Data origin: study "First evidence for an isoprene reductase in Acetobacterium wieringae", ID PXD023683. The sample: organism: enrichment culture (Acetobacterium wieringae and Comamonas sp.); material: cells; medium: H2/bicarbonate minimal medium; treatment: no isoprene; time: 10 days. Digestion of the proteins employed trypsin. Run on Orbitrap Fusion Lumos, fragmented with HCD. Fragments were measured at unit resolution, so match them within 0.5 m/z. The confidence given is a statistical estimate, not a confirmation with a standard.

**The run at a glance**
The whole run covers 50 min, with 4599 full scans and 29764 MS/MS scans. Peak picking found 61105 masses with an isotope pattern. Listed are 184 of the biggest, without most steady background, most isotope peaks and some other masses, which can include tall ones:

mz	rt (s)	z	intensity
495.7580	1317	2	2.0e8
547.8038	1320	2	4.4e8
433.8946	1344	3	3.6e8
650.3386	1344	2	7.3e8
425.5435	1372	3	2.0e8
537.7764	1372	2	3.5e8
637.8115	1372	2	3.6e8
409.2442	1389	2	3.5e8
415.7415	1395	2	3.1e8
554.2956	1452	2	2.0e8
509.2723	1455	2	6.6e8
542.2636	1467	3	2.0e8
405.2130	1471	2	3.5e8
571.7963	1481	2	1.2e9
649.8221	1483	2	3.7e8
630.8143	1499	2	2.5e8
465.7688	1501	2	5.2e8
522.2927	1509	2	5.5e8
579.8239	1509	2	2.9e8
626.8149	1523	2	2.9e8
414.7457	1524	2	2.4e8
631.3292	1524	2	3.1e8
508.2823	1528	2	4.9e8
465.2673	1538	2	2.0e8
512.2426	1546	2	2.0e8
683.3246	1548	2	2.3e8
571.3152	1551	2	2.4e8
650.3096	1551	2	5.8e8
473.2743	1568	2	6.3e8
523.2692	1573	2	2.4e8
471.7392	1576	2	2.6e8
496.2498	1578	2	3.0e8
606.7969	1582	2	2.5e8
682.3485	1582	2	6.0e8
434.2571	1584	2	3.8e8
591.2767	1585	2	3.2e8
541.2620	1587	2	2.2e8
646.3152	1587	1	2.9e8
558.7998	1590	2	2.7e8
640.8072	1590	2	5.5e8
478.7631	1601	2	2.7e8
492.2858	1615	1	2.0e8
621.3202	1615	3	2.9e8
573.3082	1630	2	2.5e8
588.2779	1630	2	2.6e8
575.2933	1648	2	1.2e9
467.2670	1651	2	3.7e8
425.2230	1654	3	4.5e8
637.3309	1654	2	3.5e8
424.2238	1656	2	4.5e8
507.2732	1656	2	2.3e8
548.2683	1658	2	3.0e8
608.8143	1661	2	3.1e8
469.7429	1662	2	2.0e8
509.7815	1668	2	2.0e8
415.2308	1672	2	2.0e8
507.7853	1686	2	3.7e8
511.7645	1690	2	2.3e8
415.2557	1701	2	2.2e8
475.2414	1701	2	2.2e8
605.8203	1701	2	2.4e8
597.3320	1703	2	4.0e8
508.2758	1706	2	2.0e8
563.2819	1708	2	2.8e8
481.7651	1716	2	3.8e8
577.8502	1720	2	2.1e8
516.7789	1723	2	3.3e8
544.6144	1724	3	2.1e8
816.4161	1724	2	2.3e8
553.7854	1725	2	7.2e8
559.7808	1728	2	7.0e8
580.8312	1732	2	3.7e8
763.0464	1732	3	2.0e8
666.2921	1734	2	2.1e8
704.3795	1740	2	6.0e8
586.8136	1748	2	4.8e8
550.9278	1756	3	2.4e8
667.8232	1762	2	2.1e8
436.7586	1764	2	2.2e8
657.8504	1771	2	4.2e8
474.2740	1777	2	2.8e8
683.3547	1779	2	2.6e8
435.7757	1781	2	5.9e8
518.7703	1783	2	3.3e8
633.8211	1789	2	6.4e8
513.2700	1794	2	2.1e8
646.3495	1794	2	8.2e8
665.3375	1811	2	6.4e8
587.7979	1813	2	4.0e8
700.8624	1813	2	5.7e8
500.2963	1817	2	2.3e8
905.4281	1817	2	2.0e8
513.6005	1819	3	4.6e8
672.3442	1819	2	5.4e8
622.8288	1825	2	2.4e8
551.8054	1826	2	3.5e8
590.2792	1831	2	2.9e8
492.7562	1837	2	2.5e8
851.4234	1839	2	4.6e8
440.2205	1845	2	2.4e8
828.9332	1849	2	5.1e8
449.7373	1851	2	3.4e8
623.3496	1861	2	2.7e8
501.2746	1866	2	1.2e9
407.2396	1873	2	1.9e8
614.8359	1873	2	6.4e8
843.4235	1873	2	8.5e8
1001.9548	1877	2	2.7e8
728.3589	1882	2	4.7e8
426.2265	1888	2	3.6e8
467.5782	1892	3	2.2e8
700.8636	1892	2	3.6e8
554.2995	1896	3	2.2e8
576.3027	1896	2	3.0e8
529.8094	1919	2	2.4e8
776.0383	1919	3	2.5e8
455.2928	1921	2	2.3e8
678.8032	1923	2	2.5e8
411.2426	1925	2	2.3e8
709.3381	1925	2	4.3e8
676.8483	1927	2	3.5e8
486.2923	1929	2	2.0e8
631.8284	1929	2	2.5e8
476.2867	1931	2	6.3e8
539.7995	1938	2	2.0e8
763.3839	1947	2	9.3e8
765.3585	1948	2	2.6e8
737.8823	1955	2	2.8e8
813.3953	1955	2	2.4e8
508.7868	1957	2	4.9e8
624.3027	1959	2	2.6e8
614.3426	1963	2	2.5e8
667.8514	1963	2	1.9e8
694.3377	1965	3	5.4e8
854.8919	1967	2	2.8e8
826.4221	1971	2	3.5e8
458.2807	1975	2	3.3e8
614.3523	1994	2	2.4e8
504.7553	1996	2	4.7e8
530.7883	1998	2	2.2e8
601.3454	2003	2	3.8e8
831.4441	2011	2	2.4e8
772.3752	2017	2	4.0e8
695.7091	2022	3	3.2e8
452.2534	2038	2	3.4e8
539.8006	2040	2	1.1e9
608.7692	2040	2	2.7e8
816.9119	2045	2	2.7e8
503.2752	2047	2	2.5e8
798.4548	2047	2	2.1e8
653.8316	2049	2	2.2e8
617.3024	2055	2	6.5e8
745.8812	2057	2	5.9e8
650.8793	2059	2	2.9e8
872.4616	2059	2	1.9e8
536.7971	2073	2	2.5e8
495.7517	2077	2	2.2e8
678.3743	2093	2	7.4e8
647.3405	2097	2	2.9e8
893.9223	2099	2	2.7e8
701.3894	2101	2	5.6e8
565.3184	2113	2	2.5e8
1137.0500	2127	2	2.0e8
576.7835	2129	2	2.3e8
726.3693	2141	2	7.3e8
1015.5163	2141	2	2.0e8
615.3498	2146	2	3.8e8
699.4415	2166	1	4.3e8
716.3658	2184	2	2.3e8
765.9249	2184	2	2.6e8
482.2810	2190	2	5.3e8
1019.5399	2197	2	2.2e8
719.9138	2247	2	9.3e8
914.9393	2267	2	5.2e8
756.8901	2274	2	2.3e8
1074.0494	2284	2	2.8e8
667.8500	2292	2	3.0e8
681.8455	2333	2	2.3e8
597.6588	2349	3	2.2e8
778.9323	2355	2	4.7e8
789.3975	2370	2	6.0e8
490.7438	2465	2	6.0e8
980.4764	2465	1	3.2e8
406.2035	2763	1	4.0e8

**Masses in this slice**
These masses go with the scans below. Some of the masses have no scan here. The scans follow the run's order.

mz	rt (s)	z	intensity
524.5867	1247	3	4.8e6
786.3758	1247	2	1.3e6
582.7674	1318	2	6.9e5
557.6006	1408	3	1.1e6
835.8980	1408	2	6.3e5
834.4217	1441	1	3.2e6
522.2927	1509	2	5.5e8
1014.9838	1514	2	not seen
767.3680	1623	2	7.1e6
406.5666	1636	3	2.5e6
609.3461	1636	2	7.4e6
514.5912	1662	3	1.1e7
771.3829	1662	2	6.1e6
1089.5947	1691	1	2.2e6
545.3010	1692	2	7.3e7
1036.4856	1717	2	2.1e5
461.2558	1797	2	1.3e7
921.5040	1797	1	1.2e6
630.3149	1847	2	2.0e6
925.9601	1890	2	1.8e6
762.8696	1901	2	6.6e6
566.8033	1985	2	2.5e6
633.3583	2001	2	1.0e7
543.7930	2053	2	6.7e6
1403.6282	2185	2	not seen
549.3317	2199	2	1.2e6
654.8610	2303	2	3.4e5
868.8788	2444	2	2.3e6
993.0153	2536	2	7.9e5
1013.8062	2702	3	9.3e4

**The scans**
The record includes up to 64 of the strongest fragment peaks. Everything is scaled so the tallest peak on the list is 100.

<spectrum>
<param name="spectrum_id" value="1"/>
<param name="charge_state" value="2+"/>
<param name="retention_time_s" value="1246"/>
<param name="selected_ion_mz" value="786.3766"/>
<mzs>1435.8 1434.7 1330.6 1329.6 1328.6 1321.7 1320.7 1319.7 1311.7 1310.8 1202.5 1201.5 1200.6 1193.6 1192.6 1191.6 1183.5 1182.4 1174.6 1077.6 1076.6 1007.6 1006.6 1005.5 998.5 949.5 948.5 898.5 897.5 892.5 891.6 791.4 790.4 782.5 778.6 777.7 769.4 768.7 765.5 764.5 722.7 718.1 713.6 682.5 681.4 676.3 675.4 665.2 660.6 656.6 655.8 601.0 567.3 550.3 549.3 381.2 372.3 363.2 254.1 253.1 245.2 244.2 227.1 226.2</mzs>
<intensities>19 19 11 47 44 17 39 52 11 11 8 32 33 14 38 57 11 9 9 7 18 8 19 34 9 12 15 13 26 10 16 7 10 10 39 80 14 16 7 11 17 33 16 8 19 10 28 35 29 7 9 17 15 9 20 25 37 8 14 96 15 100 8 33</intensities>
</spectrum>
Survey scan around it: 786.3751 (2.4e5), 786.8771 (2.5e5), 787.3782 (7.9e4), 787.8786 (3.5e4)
Match: HDKWNTDTSDKPK
Posterior probability: 0.99
Fragment assignments:
- y2 +PK, 244.2
- y3 +K, 372.3
- y6 +TSD, 675.4
- y7 +D, 790.4
- y8 +T, 891.6
- y9 +N, 1005.5
- y10 +W, 1191.6
- y11 +K, 1319.7
- y11 2+, 660.6
- y12 +D, 1434.7
- y12 2+, 718.1
- b2 +HD, 253.1
- b3 +K, 381.2
- b4 +W, 567.3
- b5 +N, 681.4
- b6 +T, 782.5
- b7 +D, 897.5
- b8 +T, 998.5
- b10 +SD, 1200.6
- b10 2+, 601.0
- b11 +K, 1328.6
- b12 2+ +P, 713.6
- y2-H2O, 226.2
- y10-NH3, 1174.6
- b3-H2O, 363.2
- b4-H2O, 549.3
- b10-H2O, 1182.4
- b10-NH3, 1183.5
- precursor-H2O 2+, 777.7
- y6 13C, 676.3
- b5 13C, 682.5
- y8 13C, 892.5
- b7 13C, 898.5
- y9 13C, 1006.6
- y10 13C, 1192.6
- y11 13C, 1320.7
- y12 13C, 1435.8

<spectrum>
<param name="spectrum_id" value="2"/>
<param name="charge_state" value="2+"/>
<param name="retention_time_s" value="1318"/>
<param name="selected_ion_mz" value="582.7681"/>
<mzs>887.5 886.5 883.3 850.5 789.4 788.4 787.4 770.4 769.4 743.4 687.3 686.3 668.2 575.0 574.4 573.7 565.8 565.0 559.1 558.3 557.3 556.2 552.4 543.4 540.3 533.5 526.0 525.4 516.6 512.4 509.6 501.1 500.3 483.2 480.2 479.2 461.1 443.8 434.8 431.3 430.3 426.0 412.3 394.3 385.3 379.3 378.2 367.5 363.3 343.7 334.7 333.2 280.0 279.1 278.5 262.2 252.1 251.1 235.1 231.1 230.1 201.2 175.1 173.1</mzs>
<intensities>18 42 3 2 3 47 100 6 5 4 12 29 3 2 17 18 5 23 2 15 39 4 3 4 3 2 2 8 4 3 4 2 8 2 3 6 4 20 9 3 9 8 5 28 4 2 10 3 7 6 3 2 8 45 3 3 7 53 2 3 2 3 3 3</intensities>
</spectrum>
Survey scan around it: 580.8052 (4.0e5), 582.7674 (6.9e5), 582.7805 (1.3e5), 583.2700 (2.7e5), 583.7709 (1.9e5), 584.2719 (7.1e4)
Match: DYVTEGHTSR
Posterior probability: 0.99
Fragment assignments:
- y1 +R, 175.1
- y2 +S, 262.2
- y3 +T, 363.3
- y4 +H, 500.3
- y5 +G, 557.3
- y6 +E, 686.3
- y6 2+, 343.7
- y7 +T, 787.4
- y7 2+, 394.3
- y8 +V, 886.5
- y8 2+, 443.8
- b2 +DY, 279.1
- b3 +V, 378.2
- b4 +T, 479.2
- y5-NH3, 540.3
- y6-H2O, 668.2
- y7-H2O, 769.4
- y7-NH3, 770.4
- y8-H2O 2+, 434.8
- b4-H2O, 461.1
- a2, 251.1
- precursor-H2O 2+, 573.7
- b3 13C, 379.3
- y4 13C, 501.1
- y5 13C, 558.3
- y6 13C, 687.3
- y7 13C, 788.4
- y8 13C, 887.5

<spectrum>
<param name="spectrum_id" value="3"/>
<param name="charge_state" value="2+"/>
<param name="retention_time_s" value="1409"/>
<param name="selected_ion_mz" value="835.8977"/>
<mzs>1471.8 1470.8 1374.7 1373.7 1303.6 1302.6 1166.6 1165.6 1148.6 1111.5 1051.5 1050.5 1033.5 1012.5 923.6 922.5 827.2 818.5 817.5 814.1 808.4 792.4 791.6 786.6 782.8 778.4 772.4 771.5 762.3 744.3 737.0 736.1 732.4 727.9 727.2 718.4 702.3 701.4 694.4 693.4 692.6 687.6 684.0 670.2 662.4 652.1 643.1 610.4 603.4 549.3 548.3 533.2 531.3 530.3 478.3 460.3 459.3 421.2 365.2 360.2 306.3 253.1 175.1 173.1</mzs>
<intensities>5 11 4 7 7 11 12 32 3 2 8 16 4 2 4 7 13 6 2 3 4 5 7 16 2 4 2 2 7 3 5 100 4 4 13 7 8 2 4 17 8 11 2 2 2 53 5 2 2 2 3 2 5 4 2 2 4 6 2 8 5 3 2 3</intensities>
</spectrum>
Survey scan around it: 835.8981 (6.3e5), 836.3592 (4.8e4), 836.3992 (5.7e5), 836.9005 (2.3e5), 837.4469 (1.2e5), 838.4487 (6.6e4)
Match: VTPAHDQNDYAVGQR
Posterior probability: 0.99
Fragment assignments:
- y1 +R, 175.1
- y3 +GQ, 360.2
- y4 +V, 459.3
- y5 +A, 530.3
- y6 +Y, 693.4
- y7 +D, 808.4
- y8 +N, 922.5
- y9 +Q, 1050.5
- y10 +D, 1165.6
- y11 +H, 1302.6
- y11 2+, 652.1
- y12 +A, 1373.7
- y12 2+, 687.6
- y13 +P, 1470.8
- y13 2+, 736.1
- y14 2+ +T, 786.6
- y9-NH3, 1033.5
- y10-NH3, 1148.6
- y13-H2O 2+, 727.2
- b6-H2O, 603.4
- b7-NH3, 732.4
- a2, 173.1
- a5, 478.3
- precursor-H2O 2+, 827.2
- y6 13C, 694.4
- y8 13C, 923.6
- y9 13C, 1051.5
- y10 13C, 1166.6
- y11 13C, 1303.6
- y12 13C, 1374.7
- y13 13C, 1471.8

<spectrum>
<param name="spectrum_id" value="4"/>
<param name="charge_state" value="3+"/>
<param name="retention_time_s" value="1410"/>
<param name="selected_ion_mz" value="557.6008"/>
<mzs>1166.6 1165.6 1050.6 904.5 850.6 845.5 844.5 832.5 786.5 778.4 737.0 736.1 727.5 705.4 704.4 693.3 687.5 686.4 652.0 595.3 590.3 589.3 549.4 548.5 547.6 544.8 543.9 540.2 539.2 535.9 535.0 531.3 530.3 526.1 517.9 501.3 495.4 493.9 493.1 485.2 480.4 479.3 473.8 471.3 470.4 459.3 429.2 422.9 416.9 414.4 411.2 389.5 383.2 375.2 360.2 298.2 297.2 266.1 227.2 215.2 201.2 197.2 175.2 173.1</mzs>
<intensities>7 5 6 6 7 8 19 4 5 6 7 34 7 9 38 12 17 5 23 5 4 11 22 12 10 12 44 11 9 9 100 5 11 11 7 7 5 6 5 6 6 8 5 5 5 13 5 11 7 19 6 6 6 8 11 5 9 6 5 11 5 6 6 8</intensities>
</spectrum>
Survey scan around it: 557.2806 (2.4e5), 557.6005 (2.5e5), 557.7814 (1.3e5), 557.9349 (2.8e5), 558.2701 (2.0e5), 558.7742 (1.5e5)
The same neutral mass as scan 3, in a different charge state and at about the same time. The peaks in common include scan 3's y5, y6, y9, y10, y11 2+, y12 2+, y13 2+ and y14 2+.
Match: VTPAHDQNDYAVGQR
Posterior probability: 0.99
Fragment assignments:
- y1 +R, 175.2
- y3 +GQ, 360.2
- y4 +V, 459.3
- y5 +A, 530.3
- y6 +Y, 693.3
- y9 +QND, 1050.6
- y9 2+, 526.1
- y10 +D, 1165.6
- y11 2+ +H, 652.0
- y12 2+ +A, 687.5
- y13 2+ +P, 736.1
- y14 2+ +T, 786.5
- b2 +VT, 201.2
- b7 2+, 375.2
- a2, 173.1
- y5 13C, 531.3

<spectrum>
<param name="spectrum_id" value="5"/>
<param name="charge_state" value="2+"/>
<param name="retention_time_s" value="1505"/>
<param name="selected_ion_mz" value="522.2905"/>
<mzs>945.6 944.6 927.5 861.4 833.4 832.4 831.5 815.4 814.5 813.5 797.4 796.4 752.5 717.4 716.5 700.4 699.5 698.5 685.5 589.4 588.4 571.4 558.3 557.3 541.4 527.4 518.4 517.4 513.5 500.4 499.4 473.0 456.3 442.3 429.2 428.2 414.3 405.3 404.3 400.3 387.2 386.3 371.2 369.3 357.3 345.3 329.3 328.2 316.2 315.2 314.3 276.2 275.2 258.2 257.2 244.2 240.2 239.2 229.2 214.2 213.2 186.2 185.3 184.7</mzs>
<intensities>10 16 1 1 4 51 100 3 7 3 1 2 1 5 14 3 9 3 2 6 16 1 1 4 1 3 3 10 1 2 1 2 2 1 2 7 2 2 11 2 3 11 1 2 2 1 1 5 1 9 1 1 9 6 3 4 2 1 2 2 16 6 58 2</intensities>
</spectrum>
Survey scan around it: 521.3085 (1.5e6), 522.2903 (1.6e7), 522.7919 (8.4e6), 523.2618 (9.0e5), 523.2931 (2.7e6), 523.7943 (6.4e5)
Match: VIDQAIEQK
Posterior probability: 0.99
Fragment assignments:
- y2 +QK, 275.2
- y3 +E, 404.3
- y4 +I, 517.4
- y5 +A, 588.4
- y6 +Q, 716.5
- y7 +D, 831.5
- y8 +I, 944.6
- y8 2+, 473.0
- b2 +VI, 213.2
- b3 +D, 328.2
- b5 +QA, 527.4
- y2-H2O, 257.2
- y2-NH3, 258.2
- y3-H2O, 386.3
- y6-H2O, 698.5
- y6-NH3, 699.5
- y7-H2O, 813.5
- y7-NH3, 814.5
- a2, 185.3
- a4, 428.2
- y3 13C, 405.3
- y4 13C, 518.4
- y5 13C, 589.4
- y6-NH3 13C, 700.4
- y6 13C, 717.4
- y7-NH3 13C, 815.4
- y7 13C, 832.4
- y8 13C, 945.6

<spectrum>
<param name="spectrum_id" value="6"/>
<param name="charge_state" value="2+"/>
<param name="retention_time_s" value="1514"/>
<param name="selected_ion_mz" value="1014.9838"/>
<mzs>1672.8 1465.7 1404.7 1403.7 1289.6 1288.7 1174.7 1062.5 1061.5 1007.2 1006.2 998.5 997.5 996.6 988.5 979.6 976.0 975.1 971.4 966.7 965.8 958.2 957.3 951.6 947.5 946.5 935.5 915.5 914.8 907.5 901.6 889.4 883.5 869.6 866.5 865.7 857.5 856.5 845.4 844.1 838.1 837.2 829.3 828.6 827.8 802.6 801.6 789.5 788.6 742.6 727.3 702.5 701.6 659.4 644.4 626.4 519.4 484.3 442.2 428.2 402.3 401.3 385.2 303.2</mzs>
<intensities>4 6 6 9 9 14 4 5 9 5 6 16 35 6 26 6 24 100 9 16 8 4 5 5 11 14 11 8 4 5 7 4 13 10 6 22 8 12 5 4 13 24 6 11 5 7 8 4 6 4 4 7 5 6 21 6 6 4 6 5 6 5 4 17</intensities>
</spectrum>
Match: VTVGPGDDNIDGTGANKDQR
Posterior probability: 0.99
Fragment assignments:
- y2 +QR, 303.2
- y8, 889.4
- y9 +G, 946.5
- y10 +D, 1061.5
- y11 +I, 1174.7
- y12 +N, 1288.7
- y13 +D, 1403.7
- y13 2+, 702.5
- y16 +PGD, 1672.8
- y16 2+, 837.2
- y17 2+ +G, 865.7
- b7, 626.4
- y3-NH3, 401.3
- y17-H2O 2+, 856.5
- b10-NH3, 951.6
- b16-H2O, 1465.7
- precursor-H2O 2+, 1006.2
- y9 13C, 947.5
- y10 13C, 1062.5
- y12 13C, 1289.6
- y13 13C, 1404.7

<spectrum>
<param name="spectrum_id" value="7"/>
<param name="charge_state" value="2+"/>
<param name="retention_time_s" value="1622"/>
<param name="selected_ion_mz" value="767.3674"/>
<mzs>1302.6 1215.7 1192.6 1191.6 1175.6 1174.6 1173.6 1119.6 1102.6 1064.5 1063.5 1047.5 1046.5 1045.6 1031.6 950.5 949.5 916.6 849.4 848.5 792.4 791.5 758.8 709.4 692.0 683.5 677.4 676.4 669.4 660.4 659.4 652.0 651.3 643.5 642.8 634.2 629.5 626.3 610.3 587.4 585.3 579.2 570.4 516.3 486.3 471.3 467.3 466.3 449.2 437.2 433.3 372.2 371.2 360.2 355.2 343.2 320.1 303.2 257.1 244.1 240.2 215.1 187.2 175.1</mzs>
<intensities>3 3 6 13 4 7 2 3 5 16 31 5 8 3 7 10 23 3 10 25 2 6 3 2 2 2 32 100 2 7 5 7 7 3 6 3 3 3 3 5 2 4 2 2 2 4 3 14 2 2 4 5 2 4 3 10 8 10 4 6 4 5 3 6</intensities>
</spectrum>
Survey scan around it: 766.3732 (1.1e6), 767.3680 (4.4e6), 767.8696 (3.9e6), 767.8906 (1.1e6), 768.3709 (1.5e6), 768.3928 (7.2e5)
Match: VDQQNASDPLYQR
Posterior probability: 0.99
Fragment assignments:
- y1 +R, 175.1
- y2 +Q, 303.2
- y3 +Y, 466.3
- y5 +PL, 676.4
- y6 +D, 791.5
- y8 +AS, 949.5
- y9 +N, 1063.5
- y10 +Q, 1191.6
- y11 2+ +Q, 660.4
- b2 +VD, 215.1
- b3 +Q, 343.2
- b4 +Q, 471.3
- b5 +N, 585.3
- y3-NH3, 449.2
- y5-NH3, 659.4
- y9-H2O, 1045.6
- y9-NH3, 1046.5
- y10-H2O, 1173.6
- y10-NH3, 1174.6
- y11-NH3, 1302.6
- a2, 187.2
- y3 13C, 467.3
- y5 13C, 677.4
- y6 13C, 792.4
- y8 13C, 950.5
- y9-NH3 13C, 1047.5
- y9 13C, 1064.5
- y10-NH3 13C, 1175.6
- y10 13C, 1192.6

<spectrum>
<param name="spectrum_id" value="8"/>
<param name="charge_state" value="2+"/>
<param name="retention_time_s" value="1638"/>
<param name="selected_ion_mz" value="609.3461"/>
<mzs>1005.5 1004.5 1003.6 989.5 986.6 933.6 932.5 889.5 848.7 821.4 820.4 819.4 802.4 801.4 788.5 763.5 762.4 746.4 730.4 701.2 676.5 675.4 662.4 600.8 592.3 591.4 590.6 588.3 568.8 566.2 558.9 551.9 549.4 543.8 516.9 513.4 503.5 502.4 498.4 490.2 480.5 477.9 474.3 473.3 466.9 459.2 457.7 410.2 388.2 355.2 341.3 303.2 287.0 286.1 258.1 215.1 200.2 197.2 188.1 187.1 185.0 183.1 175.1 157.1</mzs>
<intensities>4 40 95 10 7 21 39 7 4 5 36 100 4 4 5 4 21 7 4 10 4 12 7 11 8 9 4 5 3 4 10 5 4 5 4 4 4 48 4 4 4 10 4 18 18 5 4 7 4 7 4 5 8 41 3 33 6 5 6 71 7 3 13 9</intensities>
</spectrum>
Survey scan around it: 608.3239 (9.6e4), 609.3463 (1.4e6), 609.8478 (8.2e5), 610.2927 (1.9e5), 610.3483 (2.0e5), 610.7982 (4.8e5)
Match: TIALGSSDGLKR
Posterior probability: 0.99
Fragment assignments:
- y1 +R, 175.1
- y2 +K, 303.2
- y4 +GL, 473.3
- y5 +D, 588.3
- y6 +S, 675.4
- y7 +S, 762.4
- y8 +G, 819.4
- y8 2+, 410.2
- y9 +L, 932.5
- y9 2+, 466.9
- y10 +A, 1003.6
- y10 2+, 502.4
- y11 2+ +I, 558.9
- b2 +TI, 215.1
- b3 +A, 286.1
- y1-H2O, 157.1
- y8-H2O, 801.4
- y10-NH3, 986.6
- b2-H2O, 197.2
- a2, 187.1
- a3, 258.1
- y4 13C, 474.3
- y6 13C, 676.5
- y7 13C, 763.5
- y8 13C, 820.4
- y9 13C, 933.6
- y10 13C, 1004.5

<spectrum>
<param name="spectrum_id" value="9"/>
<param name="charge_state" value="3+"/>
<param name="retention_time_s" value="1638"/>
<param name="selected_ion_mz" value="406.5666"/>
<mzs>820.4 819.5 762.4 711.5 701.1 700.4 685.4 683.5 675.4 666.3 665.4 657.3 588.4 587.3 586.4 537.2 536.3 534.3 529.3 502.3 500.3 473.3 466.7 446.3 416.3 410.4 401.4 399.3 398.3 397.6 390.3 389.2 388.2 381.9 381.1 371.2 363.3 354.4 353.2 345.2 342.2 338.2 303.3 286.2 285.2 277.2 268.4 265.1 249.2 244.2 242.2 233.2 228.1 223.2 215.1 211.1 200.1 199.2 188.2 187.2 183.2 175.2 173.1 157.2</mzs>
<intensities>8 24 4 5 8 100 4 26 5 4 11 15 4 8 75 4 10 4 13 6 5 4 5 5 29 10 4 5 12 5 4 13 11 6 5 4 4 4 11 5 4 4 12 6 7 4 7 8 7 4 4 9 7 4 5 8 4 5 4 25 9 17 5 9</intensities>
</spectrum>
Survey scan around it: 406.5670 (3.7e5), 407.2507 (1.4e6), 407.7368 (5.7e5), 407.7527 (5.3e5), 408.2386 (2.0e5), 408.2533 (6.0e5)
Same neutral mass as scan 8, in a different charge state and at about the same time. Shared peaks include scan 8's y1, y2, y4, y6, y7, y8, y8 2+ and y10 2+.
Match: TIALGSSDGLKR
Posterior probability: 0.99
Fragment assignments:
- y1 +R, 175.2
- y2 +K, 303.3
- y3 +L, 416.3
- y4 +G, 473.3
- y6 +SD, 675.4
- y6 2+, 338.2
- y7 +S, 762.4
- y7 2+, 381.9
- y8 +G, 819.5
- y8 2+, 410.4
- y10 2+ +AL, 502.3
- b2 +TI, 215.1
- y1-H2O, 157.2
- y3-H2O, 398.3
- a2, 187.2
- y8 13C, 820.4

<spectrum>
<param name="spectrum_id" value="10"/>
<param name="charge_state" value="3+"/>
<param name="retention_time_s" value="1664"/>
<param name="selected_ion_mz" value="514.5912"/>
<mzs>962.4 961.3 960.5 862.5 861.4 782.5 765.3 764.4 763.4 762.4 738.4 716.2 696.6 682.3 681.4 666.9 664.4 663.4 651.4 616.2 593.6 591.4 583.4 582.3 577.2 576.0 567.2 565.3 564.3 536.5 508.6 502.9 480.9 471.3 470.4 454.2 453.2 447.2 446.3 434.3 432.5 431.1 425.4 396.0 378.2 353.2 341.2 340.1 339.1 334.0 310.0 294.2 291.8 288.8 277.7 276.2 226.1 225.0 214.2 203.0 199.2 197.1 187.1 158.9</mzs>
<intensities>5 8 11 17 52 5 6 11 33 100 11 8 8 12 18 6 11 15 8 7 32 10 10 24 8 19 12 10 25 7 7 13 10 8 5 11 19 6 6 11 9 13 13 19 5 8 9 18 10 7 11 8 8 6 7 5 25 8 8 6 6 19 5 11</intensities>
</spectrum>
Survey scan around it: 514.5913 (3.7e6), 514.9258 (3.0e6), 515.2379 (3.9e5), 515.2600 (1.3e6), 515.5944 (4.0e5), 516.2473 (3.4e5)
Match: QLDPQVVGEEHYK
Posterior probability: 0.99
Fragment assignments:
- y3 +HYK, 447.2
- y4 2+ +E, 288.8
- y5 2+ +E, 353.2
- y6 +G, 762.4
- y7 +V, 861.4
- y7 2+, 431.1
- y8 +V, 960.5
- y8 2+, 480.9
- y10 2+ +PQ, 593.6
- y10 3+, 396.0
- y11 3+ +D, 434.3
- b5, 582.3
- b6 +V, 681.4
- b3-H2O, 339.1
- b5-H2O, 564.3
- b6-H2O, 663.4
- a2, 214.2
- b5 13C, 583.4
- y6 13C, 763.4
- y7 13C, 862.5

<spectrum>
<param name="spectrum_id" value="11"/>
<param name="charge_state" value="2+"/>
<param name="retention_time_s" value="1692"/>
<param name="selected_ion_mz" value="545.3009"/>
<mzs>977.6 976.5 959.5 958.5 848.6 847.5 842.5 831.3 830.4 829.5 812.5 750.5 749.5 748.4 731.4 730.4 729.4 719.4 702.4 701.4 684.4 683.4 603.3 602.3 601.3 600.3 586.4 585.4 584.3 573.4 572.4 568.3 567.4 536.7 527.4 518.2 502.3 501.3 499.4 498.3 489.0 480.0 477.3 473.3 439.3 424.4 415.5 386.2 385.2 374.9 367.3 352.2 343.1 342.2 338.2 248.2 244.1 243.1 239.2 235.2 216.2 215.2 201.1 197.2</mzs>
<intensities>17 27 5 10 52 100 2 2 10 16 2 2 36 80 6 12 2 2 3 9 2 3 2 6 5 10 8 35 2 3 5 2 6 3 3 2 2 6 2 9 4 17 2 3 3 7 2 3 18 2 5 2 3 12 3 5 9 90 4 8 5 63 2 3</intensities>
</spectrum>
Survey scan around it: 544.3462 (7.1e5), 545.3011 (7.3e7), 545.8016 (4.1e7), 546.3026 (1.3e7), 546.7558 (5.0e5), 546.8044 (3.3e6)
Match: LEVYSLHTK
Posterior probability: 0.99
Fragment assignments:
- y2 +TK, 248.2
- y3 +H, 385.2
- y4 +L, 498.3
- y5 +S, 585.4
- y6 +Y, 748.4
- y6 2+, 374.9
- y7 +V, 847.5
- y7 2+, 424.4
- y8 +E, 976.5
- b2 +LE, 243.1
- b3 +V, 342.2
- b7, 842.5
- y3-H2O, 367.3
- y5-H2O, 567.4
- y6-H2O, 730.4
- y7-H2O, 829.5
- y8-H2O, 958.5
- y8-H2O 2+, 480.0
- a2, 215.2
- a4, 477.3
- y3 13C, 386.2
- y4 13C, 499.4
- y5 13C, 586.4
- y6 13C, 749.5
- y7 13C, 848.6
- y8 13C, 977.6

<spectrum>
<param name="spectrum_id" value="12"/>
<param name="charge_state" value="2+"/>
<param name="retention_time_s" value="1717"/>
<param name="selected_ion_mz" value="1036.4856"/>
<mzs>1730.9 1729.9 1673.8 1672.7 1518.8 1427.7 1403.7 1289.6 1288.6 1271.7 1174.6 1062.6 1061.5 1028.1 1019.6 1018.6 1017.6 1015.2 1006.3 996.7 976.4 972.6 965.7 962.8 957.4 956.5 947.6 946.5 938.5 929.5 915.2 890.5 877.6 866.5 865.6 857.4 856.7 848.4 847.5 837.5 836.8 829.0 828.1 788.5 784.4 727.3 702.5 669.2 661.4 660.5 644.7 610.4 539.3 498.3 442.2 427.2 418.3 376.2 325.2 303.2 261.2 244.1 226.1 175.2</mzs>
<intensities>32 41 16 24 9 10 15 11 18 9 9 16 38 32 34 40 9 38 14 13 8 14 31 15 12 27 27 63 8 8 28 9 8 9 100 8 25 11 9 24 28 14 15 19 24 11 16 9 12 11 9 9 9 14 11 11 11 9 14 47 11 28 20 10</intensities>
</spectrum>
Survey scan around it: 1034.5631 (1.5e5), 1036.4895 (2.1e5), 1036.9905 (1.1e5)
Against scan 6, this peptide measures about 43.00 Da heavier. Recurring here: that scan's y10, y11, y12, y13, y13 2+, y16, y16 2+ and y17 2+. Moved by the same mass: scan 6's b7 to 669.2.
Match: (carb)-VTVGPGDDNIDGTGANKDQR
Posterior probability: 0.80
Fragment assignments:
- y1 +R, 175.2
- y2 +Q, 303.2
- y3 +D, 418.3
- y5 +NK, 660.5
- y7 +GA, 788.5
- y9 +GT, 946.5
- y10 +D, 1061.5
- y11 +I, 1174.6
- y12 +N, 1288.6
- y13 +D, 1403.7
- y13 2+, 702.5
- y14 +D, 1518.8
- y16 +PG, 1672.7
- y16 2+, 836.8
- y17 +G, 1729.9
- y17 2+, 865.6
- y18 2+ +V, 915.2
- y19 2+ +T, 965.7
- b2 +(carb)-VT, 244.1
- b7, 669.2
- b8 +D, 784.4
- y9-NH3, 929.5
- y12-NH3, 1271.7
- y19-H2O 2+, 956.5
- b2-H2O, 226.1
- b3-H2O, 325.2
- b17 2+ or y16-H2O 2+, 828.1
- y9 13C, 947.6
- y10 13C, 1062.6
- y12 13C, 1289.6
- y16 13C, 1673.8
- y17 13C, 1730.9

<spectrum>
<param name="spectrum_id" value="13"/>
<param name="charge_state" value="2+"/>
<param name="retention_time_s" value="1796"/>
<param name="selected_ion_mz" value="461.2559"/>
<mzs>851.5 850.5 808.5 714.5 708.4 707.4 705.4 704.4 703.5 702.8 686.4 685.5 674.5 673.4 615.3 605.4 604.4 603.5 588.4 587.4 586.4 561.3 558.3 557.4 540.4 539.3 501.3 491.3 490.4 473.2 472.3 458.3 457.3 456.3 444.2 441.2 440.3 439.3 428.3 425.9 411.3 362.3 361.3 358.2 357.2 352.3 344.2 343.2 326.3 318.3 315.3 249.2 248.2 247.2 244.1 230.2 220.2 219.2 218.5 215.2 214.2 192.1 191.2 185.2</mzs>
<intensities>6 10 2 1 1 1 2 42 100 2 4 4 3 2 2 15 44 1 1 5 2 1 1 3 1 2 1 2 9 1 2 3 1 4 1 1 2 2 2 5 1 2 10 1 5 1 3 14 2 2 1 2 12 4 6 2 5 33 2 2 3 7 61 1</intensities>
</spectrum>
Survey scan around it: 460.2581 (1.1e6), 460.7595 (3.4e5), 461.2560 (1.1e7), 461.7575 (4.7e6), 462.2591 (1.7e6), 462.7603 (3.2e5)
Match: AFVNELTK
Posterior probability: 0.99
Fragment assignments:
- y2 +TK, 248.2
- y3 +L, 361.3
- y4 +E, 490.4
- y5 +N, 604.4
- y6 +V, 703.5
- y7 +F, 850.5
- y7 2+, 425.9
- b2 +AF, 219.2
- b6, 674.5
- y2-H2O, 230.2
- y4-H2O, 472.3
- y5-NH3, 587.4
- y6-H2O, 685.5
- a2, 191.2
- y3-H2O or y6-H2O 2+, 343.2
- y3 13C, 362.3
- y4 13C, 491.3
- y5-NH3 13C, 588.4
- y5 13C, 605.4
- y6 13C, 704.4
- y7 13C, 851.5

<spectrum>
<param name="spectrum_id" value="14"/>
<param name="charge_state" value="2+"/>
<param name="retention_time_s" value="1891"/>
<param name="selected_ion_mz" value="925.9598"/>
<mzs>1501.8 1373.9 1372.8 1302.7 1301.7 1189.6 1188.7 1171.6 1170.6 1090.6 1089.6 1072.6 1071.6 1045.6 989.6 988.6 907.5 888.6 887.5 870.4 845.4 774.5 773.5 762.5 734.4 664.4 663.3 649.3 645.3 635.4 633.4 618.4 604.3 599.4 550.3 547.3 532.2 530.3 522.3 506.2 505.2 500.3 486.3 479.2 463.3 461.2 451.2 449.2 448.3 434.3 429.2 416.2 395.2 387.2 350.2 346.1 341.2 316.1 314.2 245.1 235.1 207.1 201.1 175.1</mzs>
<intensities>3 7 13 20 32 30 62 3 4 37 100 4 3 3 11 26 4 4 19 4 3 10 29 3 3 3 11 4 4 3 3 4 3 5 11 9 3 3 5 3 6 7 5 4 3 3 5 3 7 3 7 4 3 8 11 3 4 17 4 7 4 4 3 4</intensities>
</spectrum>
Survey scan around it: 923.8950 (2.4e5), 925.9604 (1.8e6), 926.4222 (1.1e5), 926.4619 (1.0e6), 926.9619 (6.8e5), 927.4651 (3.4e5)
Match: YADEALVTTNPEVSSVR
Posterior probability: 0.99
Fragment assignments:
- y1 +R, 175.1
- y4 +SSV, 448.3
- y5 +V, 547.3
- y7 +PE, 773.5
- y8 +N, 887.5
- y9 +T, 988.6
- y10 +T, 1089.6
- y11 +V, 1188.7
- y12 +L, 1301.7
- y13 +A, 1372.8
- y14 +E, 1501.8
- b2 +YA, 235.1
- b3 +D, 350.2
- b4 +E, 479.2
- b5 +A, 550.3
- b6 +L, 663.3
- b7 +V, 762.5
- y5-NH3, 530.3
- y8-NH3, 870.4
- y10-H2O, 1071.6
- y10-NH3, 1072.6
- y11-H2O, 1170.6
- b4-H2O, 461.2
- b5-H2O, 532.2
- b6-H2O, 645.3
- b8-H2O, 845.4
- a2, 207.1
- a4, 451.2
- a5, 522.3
- a6, 635.4
- a7, 734.4
- y4 13C, 449.2
- b6 13C, 664.4
- y7 13C, 774.5
- y8 13C, 888.6
- y9 13C, 989.6
- y10 13C, 1090.6
- y11 13C, 1189.6
- y12 13C, 1302.7
- y13 13C, 1373.9

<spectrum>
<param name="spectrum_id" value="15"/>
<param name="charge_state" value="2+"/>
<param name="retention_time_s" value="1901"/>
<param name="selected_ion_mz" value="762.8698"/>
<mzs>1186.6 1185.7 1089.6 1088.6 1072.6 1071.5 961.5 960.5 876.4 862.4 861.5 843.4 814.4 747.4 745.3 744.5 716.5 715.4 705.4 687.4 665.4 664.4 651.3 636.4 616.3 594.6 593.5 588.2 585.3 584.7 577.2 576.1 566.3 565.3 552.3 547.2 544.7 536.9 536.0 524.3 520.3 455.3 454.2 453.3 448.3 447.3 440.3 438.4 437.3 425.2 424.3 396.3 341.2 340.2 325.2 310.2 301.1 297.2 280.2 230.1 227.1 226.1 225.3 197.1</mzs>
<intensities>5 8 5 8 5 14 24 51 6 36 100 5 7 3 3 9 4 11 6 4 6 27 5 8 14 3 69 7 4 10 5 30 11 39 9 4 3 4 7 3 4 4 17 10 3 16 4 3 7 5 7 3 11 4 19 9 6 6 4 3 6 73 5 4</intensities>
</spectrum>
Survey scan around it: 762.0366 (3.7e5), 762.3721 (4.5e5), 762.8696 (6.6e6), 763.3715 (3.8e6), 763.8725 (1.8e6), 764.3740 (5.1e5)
Against scan 10, this peptide measures about 17.03 Da lighter. The peaks in common include scan 10's y3, y7, y8 and y10 2+. Moved by the same mass: that scan's b5 to 565.3, b6 to 664.4.
Match: (pyro)-QLDPQVVGEEHYK
Posterior probability: 0.99
Fragment assignments:
- y2 +YK, 310.2
- y3 +H, 447.3
- y5 +EE, 705.4
- y7 +VG, 861.5
- y8 +V, 960.5
- y9 +Q, 1088.6
- y10 +P, 1185.7
- y10 2+, 593.5
- b2 +(pyro)-QL, 225.3
- b3 +D, 340.2
- b4 +P, 437.3
- b5 +Q, 565.3
- b6 +V, 664.4
- y5-H2O, 687.4
- y6-H2O, 744.5
- y7-H2O, 843.4
- y9-NH3, 1071.5
- b5-H2O, 547.2
- a2, 197.1
- a6, 636.4
- y3 13C, 448.3
- b5 13C, 566.3
- b6 13C, 665.4
- y7 13C, 862.4
- y8 13C, 961.5
- y9-NH3 13C, 1072.6
- y9 13C, 1089.6
- y10 13C, 1186.6

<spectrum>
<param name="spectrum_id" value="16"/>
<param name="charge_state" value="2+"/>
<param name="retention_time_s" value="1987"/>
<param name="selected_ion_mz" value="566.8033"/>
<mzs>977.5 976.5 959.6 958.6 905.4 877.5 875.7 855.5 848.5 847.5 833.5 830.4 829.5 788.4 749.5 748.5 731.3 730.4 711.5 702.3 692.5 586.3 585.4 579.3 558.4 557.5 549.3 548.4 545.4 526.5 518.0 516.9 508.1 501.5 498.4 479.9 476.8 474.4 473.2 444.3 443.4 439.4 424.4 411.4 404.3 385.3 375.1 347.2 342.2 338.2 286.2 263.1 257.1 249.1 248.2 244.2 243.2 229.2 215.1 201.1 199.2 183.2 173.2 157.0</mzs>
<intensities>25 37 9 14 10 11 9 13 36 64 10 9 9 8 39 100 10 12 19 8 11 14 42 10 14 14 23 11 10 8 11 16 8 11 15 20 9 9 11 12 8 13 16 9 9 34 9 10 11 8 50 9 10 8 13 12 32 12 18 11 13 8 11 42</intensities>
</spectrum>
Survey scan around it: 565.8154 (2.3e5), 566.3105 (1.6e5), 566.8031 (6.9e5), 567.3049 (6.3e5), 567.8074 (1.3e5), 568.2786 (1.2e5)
Relative to scan 11, this peptide measures about 43.00 Da heavier. Shared peaks include that scan's y2, y4, y5, y6, y7, y7 2+ and y8. Moved by the same mass: that scan's b2 to 286.2.
Match: (carb)-LEVYSLHTK
Posterior probability: 0.65
Fragment assignments:
- y2 +TK, 248.2
- y4 +LH, 498.4
- y5 +S, 585.4
- y6 +Y, 748.5
- y7 +V, 847.5
- y7 2+, 424.4
- y8 +E, 976.5
- b1 +(carb)-L, 157.0
- b2 +E, 286.2
- b4 +VY, 548.4
- b7 2+ +SLH, 443.4
- y7-H2O, 829.5
- y3 or b3, 385.3
- b6-H2O or y6-H2O, 730.4
- y8-H2O or a8, 958.6
- y5 13C, 586.3
- y6 13C, 749.5
- y7 13C, 848.5
- y8 13C, 977.5

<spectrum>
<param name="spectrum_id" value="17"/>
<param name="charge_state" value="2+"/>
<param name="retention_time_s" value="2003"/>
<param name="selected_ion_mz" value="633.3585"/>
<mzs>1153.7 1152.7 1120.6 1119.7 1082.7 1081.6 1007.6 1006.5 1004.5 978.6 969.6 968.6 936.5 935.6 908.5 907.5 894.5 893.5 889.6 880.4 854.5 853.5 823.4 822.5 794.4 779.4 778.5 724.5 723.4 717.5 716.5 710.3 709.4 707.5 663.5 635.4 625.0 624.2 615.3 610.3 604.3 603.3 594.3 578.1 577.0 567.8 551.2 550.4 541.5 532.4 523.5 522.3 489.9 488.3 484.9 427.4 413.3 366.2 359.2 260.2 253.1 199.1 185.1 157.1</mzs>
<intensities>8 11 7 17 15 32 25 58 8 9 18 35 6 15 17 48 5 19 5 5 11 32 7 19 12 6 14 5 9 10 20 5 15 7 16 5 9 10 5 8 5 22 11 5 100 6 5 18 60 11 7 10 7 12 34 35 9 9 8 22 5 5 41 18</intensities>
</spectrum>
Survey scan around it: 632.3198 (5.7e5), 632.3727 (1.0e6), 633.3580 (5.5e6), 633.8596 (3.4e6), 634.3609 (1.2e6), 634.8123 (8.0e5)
Match: IALDHIDEVIK
Posterior probability: 0.99
Fragment assignments:
- y2 +IK, 260.2
- y4 +EV, 488.3
- y5 +D, 603.3
- y6 +I, 716.5
- y7 +H, 853.5
- y7 2+, 427.4
- y8 +D, 968.6
- y8 2+, 484.9
- y9 +L, 1081.6
- y9 2+, 541.5
- y10 +A, 1152.7
- y10 2+, 577.0
- b2 +IA, 185.1
- b4 +LD, 413.3
- b5 +H, 550.4
- b6 +I, 663.5
- b7 +D, 778.5
- b8 +E, 907.5
- b9 +V, 1006.5
- b10 +I, 1119.7
- b5-H2O, 532.4
- b8-H2O, 889.6
- a2, 157.1
- a5, 522.3
- a6, 635.4
- a9, 978.6
- y3 or y6 2+, 359.2
- precursor-H2O 2+, 624.2
- b5 13C, 551.2
- y5 13C, 604.3
- y6 13C, 717.5
- b7 13C, 779.4
- y7 13C, 854.5
- b8 13C, 908.5
- y8 13C, 969.6
- b9 13C, 1007.6
- y9 13C, 1082.7
- b10 13C, 1120.6
- y10 13C, 1153.7

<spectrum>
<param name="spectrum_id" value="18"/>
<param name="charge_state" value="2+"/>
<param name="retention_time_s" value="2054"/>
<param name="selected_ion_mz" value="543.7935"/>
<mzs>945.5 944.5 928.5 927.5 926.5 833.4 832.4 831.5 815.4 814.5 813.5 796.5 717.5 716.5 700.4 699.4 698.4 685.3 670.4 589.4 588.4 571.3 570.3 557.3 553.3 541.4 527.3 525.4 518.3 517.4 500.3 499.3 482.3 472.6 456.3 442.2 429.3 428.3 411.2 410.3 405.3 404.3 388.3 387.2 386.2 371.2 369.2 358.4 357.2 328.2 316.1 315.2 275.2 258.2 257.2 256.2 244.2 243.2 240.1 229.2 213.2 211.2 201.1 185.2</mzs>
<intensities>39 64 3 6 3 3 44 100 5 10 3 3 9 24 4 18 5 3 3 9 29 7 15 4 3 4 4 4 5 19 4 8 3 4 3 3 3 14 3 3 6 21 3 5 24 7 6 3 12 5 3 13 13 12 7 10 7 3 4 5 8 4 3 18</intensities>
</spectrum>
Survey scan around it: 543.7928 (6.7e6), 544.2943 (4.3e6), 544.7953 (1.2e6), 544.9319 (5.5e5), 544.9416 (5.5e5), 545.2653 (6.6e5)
Compared with scan 5, this peptide measures about 43.01 Da heavier. Recurring here: scan 5's y2, y3, y4, y5, y6, y7 and y8. Moved by the same mass: scan 5's b2 to 256.2, b3 to 371.2, b5 to 570.3.
Match: (carb)-VIDQAIEQK
Posterior probability: 0.85
Fragment assignments:
- y2 +QK, 275.2
- y3 +E, 404.3
- y4 +I, 517.4
- y5 +A, 588.4
- y6 +Q, 716.5
- y7 +D, 831.5
- y8 +I, 944.5
- b2 +(carb)-VI, 256.2
- b3 +D, 371.2
- b5 +QA, 570.3
- y2-NH3, 258.2
- y3-H2O, 386.2
- y6-H2O, 698.4
- y6-NH3, 699.4
- y7-H2O, 813.5
- y7-NH3, 814.5
- y8-H2O, 926.5
- y8-NH3, 927.5
- b4-NH3, 482.3
- b5-NH3, 553.3
- y3 13C, 405.3
- y4 13C, 518.3
- y5 13C, 589.4
- y6-NH3 13C, 700.4
- y6 13C, 717.5
- y7-NH3 13C, 815.4
- y7 13C, 832.4
- y8-NH3 13C, 928.5
- y8 13C, 945.5

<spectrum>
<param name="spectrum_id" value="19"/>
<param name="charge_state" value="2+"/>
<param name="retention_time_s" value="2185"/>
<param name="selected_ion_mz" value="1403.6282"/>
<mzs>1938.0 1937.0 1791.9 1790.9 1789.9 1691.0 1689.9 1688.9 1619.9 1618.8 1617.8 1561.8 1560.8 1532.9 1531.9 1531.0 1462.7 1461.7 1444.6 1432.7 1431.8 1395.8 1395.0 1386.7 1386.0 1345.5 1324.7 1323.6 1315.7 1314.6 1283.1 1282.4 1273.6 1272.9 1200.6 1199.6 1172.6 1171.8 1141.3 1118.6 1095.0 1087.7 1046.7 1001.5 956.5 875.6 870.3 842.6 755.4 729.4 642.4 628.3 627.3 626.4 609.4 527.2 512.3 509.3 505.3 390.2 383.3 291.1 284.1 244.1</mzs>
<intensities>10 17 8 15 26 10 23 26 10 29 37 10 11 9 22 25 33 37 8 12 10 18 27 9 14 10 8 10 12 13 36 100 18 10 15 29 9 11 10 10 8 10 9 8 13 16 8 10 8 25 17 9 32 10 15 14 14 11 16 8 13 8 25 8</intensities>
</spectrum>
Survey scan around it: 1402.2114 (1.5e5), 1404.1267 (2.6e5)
Match: ENPGEVEDFTAGVFDNENLSHDVSGK
Posterior probability: 0.99
Fragment assignments:
- y3 +SGK, 291.1
- y4 +V, 390.2
- y5 +D, 505.3
- y6 +H, 642.4
- y7 +S, 729.4
- y8 +L, 842.6
- y9 +N, 956.5
- y11 +NE, 1199.6
- y12 +D, 1314.6
- y13 +F, 1461.7
- y14 +V, 1560.8
- y15 +G, 1617.8
- y16 +A, 1688.9
- y17 +T, 1789.9
- y18 +F, 1937.0
- y24 2+, 1282.4
- b2 +EN, 244.1
- b5 +PGE, 527.2
- b6 +V, 626.4
- b7 +E, 755.4
- b8 +D, 870.3
- b10 +FT, 1118.6
- b5-H2O, 509.3
- b6-NH3, 609.4
- b11-NH3, 1172.6
- precursor-H2O 2+, 1395.0
- y11 13C, 1200.6
- y12 13C, 1315.7
- y13 13C, 1462.7
- y14 13C, 1561.8
- y15 13C, 1618.8
- y16 13C, 1689.9
- y17 13C, 1790.9
- y18 13C, 1938.0

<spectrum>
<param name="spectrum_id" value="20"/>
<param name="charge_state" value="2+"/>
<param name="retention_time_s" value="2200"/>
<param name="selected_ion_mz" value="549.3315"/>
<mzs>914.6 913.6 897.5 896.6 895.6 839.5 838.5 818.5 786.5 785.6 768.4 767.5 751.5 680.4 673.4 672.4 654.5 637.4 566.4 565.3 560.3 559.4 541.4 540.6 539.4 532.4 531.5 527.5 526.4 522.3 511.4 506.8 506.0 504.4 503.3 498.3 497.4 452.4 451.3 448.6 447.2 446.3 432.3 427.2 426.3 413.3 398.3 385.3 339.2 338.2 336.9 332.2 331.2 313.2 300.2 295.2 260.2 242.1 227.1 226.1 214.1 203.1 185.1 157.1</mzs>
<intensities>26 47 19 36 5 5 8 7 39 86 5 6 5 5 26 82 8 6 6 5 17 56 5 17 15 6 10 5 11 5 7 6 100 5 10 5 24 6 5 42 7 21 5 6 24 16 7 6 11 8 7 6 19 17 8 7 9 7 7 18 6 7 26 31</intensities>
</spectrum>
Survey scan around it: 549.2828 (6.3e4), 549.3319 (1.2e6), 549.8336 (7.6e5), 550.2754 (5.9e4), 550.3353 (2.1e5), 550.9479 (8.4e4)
Match: SPQLILDAIK
Posterior probability: 0.99
Fragment assignments:
- y2 +IK, 260.2
- y3 +A, 331.2
- y4 +D, 446.3
- y5 +L, 559.4
- y6 +I, 672.4
- y6 2+, 336.9
- y7 +L, 785.6
- y8 +Q, 913.6
- y9 2+ +P, 506.0
- b2 +SP, 185.1
- b3 +Q, 313.2
- b4 +L, 426.3
- b5 +I, 539.4
- b8 +LDA, 838.5
- y2-H2O, 242.1
- y6-H2O, 654.5
- y8-H2O, 895.6
- b3-H2O, 295.2
- b5-NH3, 522.3
- a2, 157.1
- a4, 398.3
- a5, 511.4
- precursor-H2O 2+, 540.6
- b4 13C, 427.2
- y4 13C, 447.2
- y5 13C, 560.3
- y6 13C, 673.4
- y7 13C, 786.5
- b8 13C, 839.5
- y8 13C, 914.6

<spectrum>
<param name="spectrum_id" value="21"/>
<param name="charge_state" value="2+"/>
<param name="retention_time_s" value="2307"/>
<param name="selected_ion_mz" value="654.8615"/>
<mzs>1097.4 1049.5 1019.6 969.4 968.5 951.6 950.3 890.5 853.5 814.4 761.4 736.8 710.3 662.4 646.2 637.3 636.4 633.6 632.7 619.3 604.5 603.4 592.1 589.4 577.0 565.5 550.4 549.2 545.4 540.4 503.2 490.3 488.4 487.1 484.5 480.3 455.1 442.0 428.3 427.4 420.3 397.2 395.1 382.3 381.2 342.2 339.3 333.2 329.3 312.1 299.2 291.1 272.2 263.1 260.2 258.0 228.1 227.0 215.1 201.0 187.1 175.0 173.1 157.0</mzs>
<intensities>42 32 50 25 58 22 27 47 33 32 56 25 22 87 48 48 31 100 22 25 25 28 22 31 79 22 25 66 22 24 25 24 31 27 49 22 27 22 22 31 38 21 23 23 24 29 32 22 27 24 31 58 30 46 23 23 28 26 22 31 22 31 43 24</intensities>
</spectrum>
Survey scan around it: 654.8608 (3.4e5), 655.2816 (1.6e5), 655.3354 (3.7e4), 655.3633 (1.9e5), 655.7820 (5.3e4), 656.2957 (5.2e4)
Compared with scan 17, the neutral mass is about 43.01 Da heavier. Shared peaks include scan 17's y2, y4, y5, y7, y7 2+, y8 and y10 2+. Shifted by that mass: that scan's b2 to 228.1, b8 to 950.3, b9 to 1049.5.
Match: (carb)-IALDHIDEVIK
Posterior probability: 0.75
Fragment assignments:
- y2 +IK, 260.2
- y4 +EV, 488.4
- y5 +D, 603.4
- y7 +HI, 853.5
- y7 2+, 427.4
- y8 +D, 968.5
- y10 2+ +AL, 577.0
- b1 +(carb)-I, 157.0
- b2 +A, 228.1
- b8, 950.3
- b9 +V, 1049.5
- y3-NH3, 342.2
- precursor-H2O 2+, 646.2
- y8 13C, 969.4

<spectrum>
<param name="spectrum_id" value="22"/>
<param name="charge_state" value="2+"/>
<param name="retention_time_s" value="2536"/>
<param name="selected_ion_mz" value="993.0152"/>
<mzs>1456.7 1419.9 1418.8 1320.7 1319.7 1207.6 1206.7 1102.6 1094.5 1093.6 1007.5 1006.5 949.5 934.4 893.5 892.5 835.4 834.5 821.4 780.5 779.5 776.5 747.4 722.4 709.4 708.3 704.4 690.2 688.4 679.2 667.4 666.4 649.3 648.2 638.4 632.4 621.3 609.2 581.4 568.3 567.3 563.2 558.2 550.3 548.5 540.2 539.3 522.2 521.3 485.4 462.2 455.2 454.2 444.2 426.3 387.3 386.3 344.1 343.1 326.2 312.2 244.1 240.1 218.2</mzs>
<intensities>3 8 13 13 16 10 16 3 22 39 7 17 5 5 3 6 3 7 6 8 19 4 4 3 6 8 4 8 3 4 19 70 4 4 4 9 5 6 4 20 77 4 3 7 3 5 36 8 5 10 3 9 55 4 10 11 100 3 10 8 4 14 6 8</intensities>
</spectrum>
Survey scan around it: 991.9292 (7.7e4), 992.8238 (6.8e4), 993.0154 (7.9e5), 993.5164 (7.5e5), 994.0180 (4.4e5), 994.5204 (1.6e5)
Match: (pyro)-QVDQIVLISGDSDFVPAAK
Posterior probability: 0.99
Fragment assignments:
- y2 +AK, 218.2
- y4 +PA, 386.3
- y5 +V, 485.4
- y6 +F, 632.4
- y7 +D, 747.4
- y8 +S, 834.5
- y9 +D, 949.5
- y10 +G, 1006.5
- y11 +S, 1093.6
- y12 +I, 1206.7
- y13 +L, 1319.7
- y14 +V, 1418.8
- b3 +(pyro)-QVD, 326.2
- b4 +Q, 454.2
- b5 +I, 567.3
- b6 +V, 666.4
- b7 +L, 779.5
- b8 +I, 892.5
- b5-NH3, 550.3
- a4, 426.3
- a5, 539.3
- a6, 638.4
- y4 13C, 387.3
- b4 13C, 455.2
- b5 13C, 568.3
- b6 13C, 667.4
- b7 13C, 780.5
- y8 13C, 835.4
- b8 13C, 893.5
- y10 13C, 1007.5
- y11 13C, 1094.5
- y12 13C, 1207.6
- y13 13C, 1320.7
- y14 13C, 1419.9

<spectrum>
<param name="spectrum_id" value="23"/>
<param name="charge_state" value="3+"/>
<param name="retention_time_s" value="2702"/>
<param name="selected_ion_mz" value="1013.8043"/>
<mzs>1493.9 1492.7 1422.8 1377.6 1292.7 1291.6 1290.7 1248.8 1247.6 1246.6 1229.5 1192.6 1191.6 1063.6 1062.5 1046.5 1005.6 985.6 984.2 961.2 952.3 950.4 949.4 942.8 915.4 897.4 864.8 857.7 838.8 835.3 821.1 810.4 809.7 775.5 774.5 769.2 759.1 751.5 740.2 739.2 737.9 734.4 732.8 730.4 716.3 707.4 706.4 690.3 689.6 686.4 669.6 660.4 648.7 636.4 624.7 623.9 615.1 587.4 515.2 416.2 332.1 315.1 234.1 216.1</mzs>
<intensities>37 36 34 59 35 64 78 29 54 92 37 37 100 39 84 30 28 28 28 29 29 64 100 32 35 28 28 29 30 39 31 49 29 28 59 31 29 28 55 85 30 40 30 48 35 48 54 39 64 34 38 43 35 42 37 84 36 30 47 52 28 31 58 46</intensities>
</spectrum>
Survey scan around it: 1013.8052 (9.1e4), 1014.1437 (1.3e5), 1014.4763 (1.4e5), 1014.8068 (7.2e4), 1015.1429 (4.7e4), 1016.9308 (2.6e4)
Match: TNAEVGNTQMAEMVAAMVEINEASSNISK
Posterior probability: 0.99
Fragment assignments:
- y2 +SK, 234.1
- y7, 706.4
- y8 +E, 835.3
- y9 +N, 949.4
- y10 +I, 1062.5
- y11 +E, 1191.6
- y12 +V, 1290.7
- y14 +AM, 1492.7
- b2 +TN, 216.1
- b4 +AE, 416.2
- b5 +V, 515.2
- b7 +GN, 686.4
- b9 +TQ, 915.4
- b10 +M, 1046.5
- b13 +AEM, 1377.6
- b14 2+ +V, 739.2
- b15 2+ +A, 774.5
- b16 2+ +A, 809.7
- y17 2+ or b9-H2O, 897.4
- b24 2+ or b12, 1246.6
- y9 13C, 950.4
- y10 13C, 1063.6
- y11 13C, 1192.6
- y12 13C, 1291.6
- y14 13C, 1493.9

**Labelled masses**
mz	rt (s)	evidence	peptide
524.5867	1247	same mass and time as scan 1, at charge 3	HDKWNTDTSDKPK
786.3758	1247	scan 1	HDKWNTDTSDKPK
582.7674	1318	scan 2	DYVTEGHTSR
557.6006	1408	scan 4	VTPAHDQNDYAVGQR
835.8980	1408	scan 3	VTPAHDQNDYAVGQR
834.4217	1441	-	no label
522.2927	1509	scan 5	VIDQAIEQK
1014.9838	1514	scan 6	VTVGPGDDNIDGTGANKDQR
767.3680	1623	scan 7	VDQQNASDPLYQR
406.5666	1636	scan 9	TIALGSSDGLKR
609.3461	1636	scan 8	TIALGSSDGLKR
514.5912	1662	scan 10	QLDPQVVGEEHYK
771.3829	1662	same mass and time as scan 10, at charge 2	QLDPQVVGEEHYK
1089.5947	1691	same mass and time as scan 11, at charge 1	LEVYSLHTK
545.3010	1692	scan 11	LEVYSLHTK
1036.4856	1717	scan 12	(carb)-VTVGPGDDNIDGTGANKDQR (uncertain)
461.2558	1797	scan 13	AFVNELTK
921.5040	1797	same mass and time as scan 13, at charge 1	AFVNELTK
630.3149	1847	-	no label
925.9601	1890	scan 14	YADEALVTTNPEVSSVR
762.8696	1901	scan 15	(pyro)-QLDPQVVGEEHYK
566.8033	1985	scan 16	(carb)-LEVYSLHTK (uncertain)
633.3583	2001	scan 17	IALDHIDEVIK
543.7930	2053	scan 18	(carb)-VIDQAIEQK
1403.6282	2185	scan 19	ENPGEVEDFTAGVFDNENLSHDVSGK
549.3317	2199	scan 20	SPQLILDAIK
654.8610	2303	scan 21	(carb)-IALDHIDEVIK (uncertain)
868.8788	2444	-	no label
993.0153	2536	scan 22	(pyro)-QVDQIVLISGDSDFVPAAK
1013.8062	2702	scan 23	TNAEVGNTQMAEMVAAMVEINEASSNISK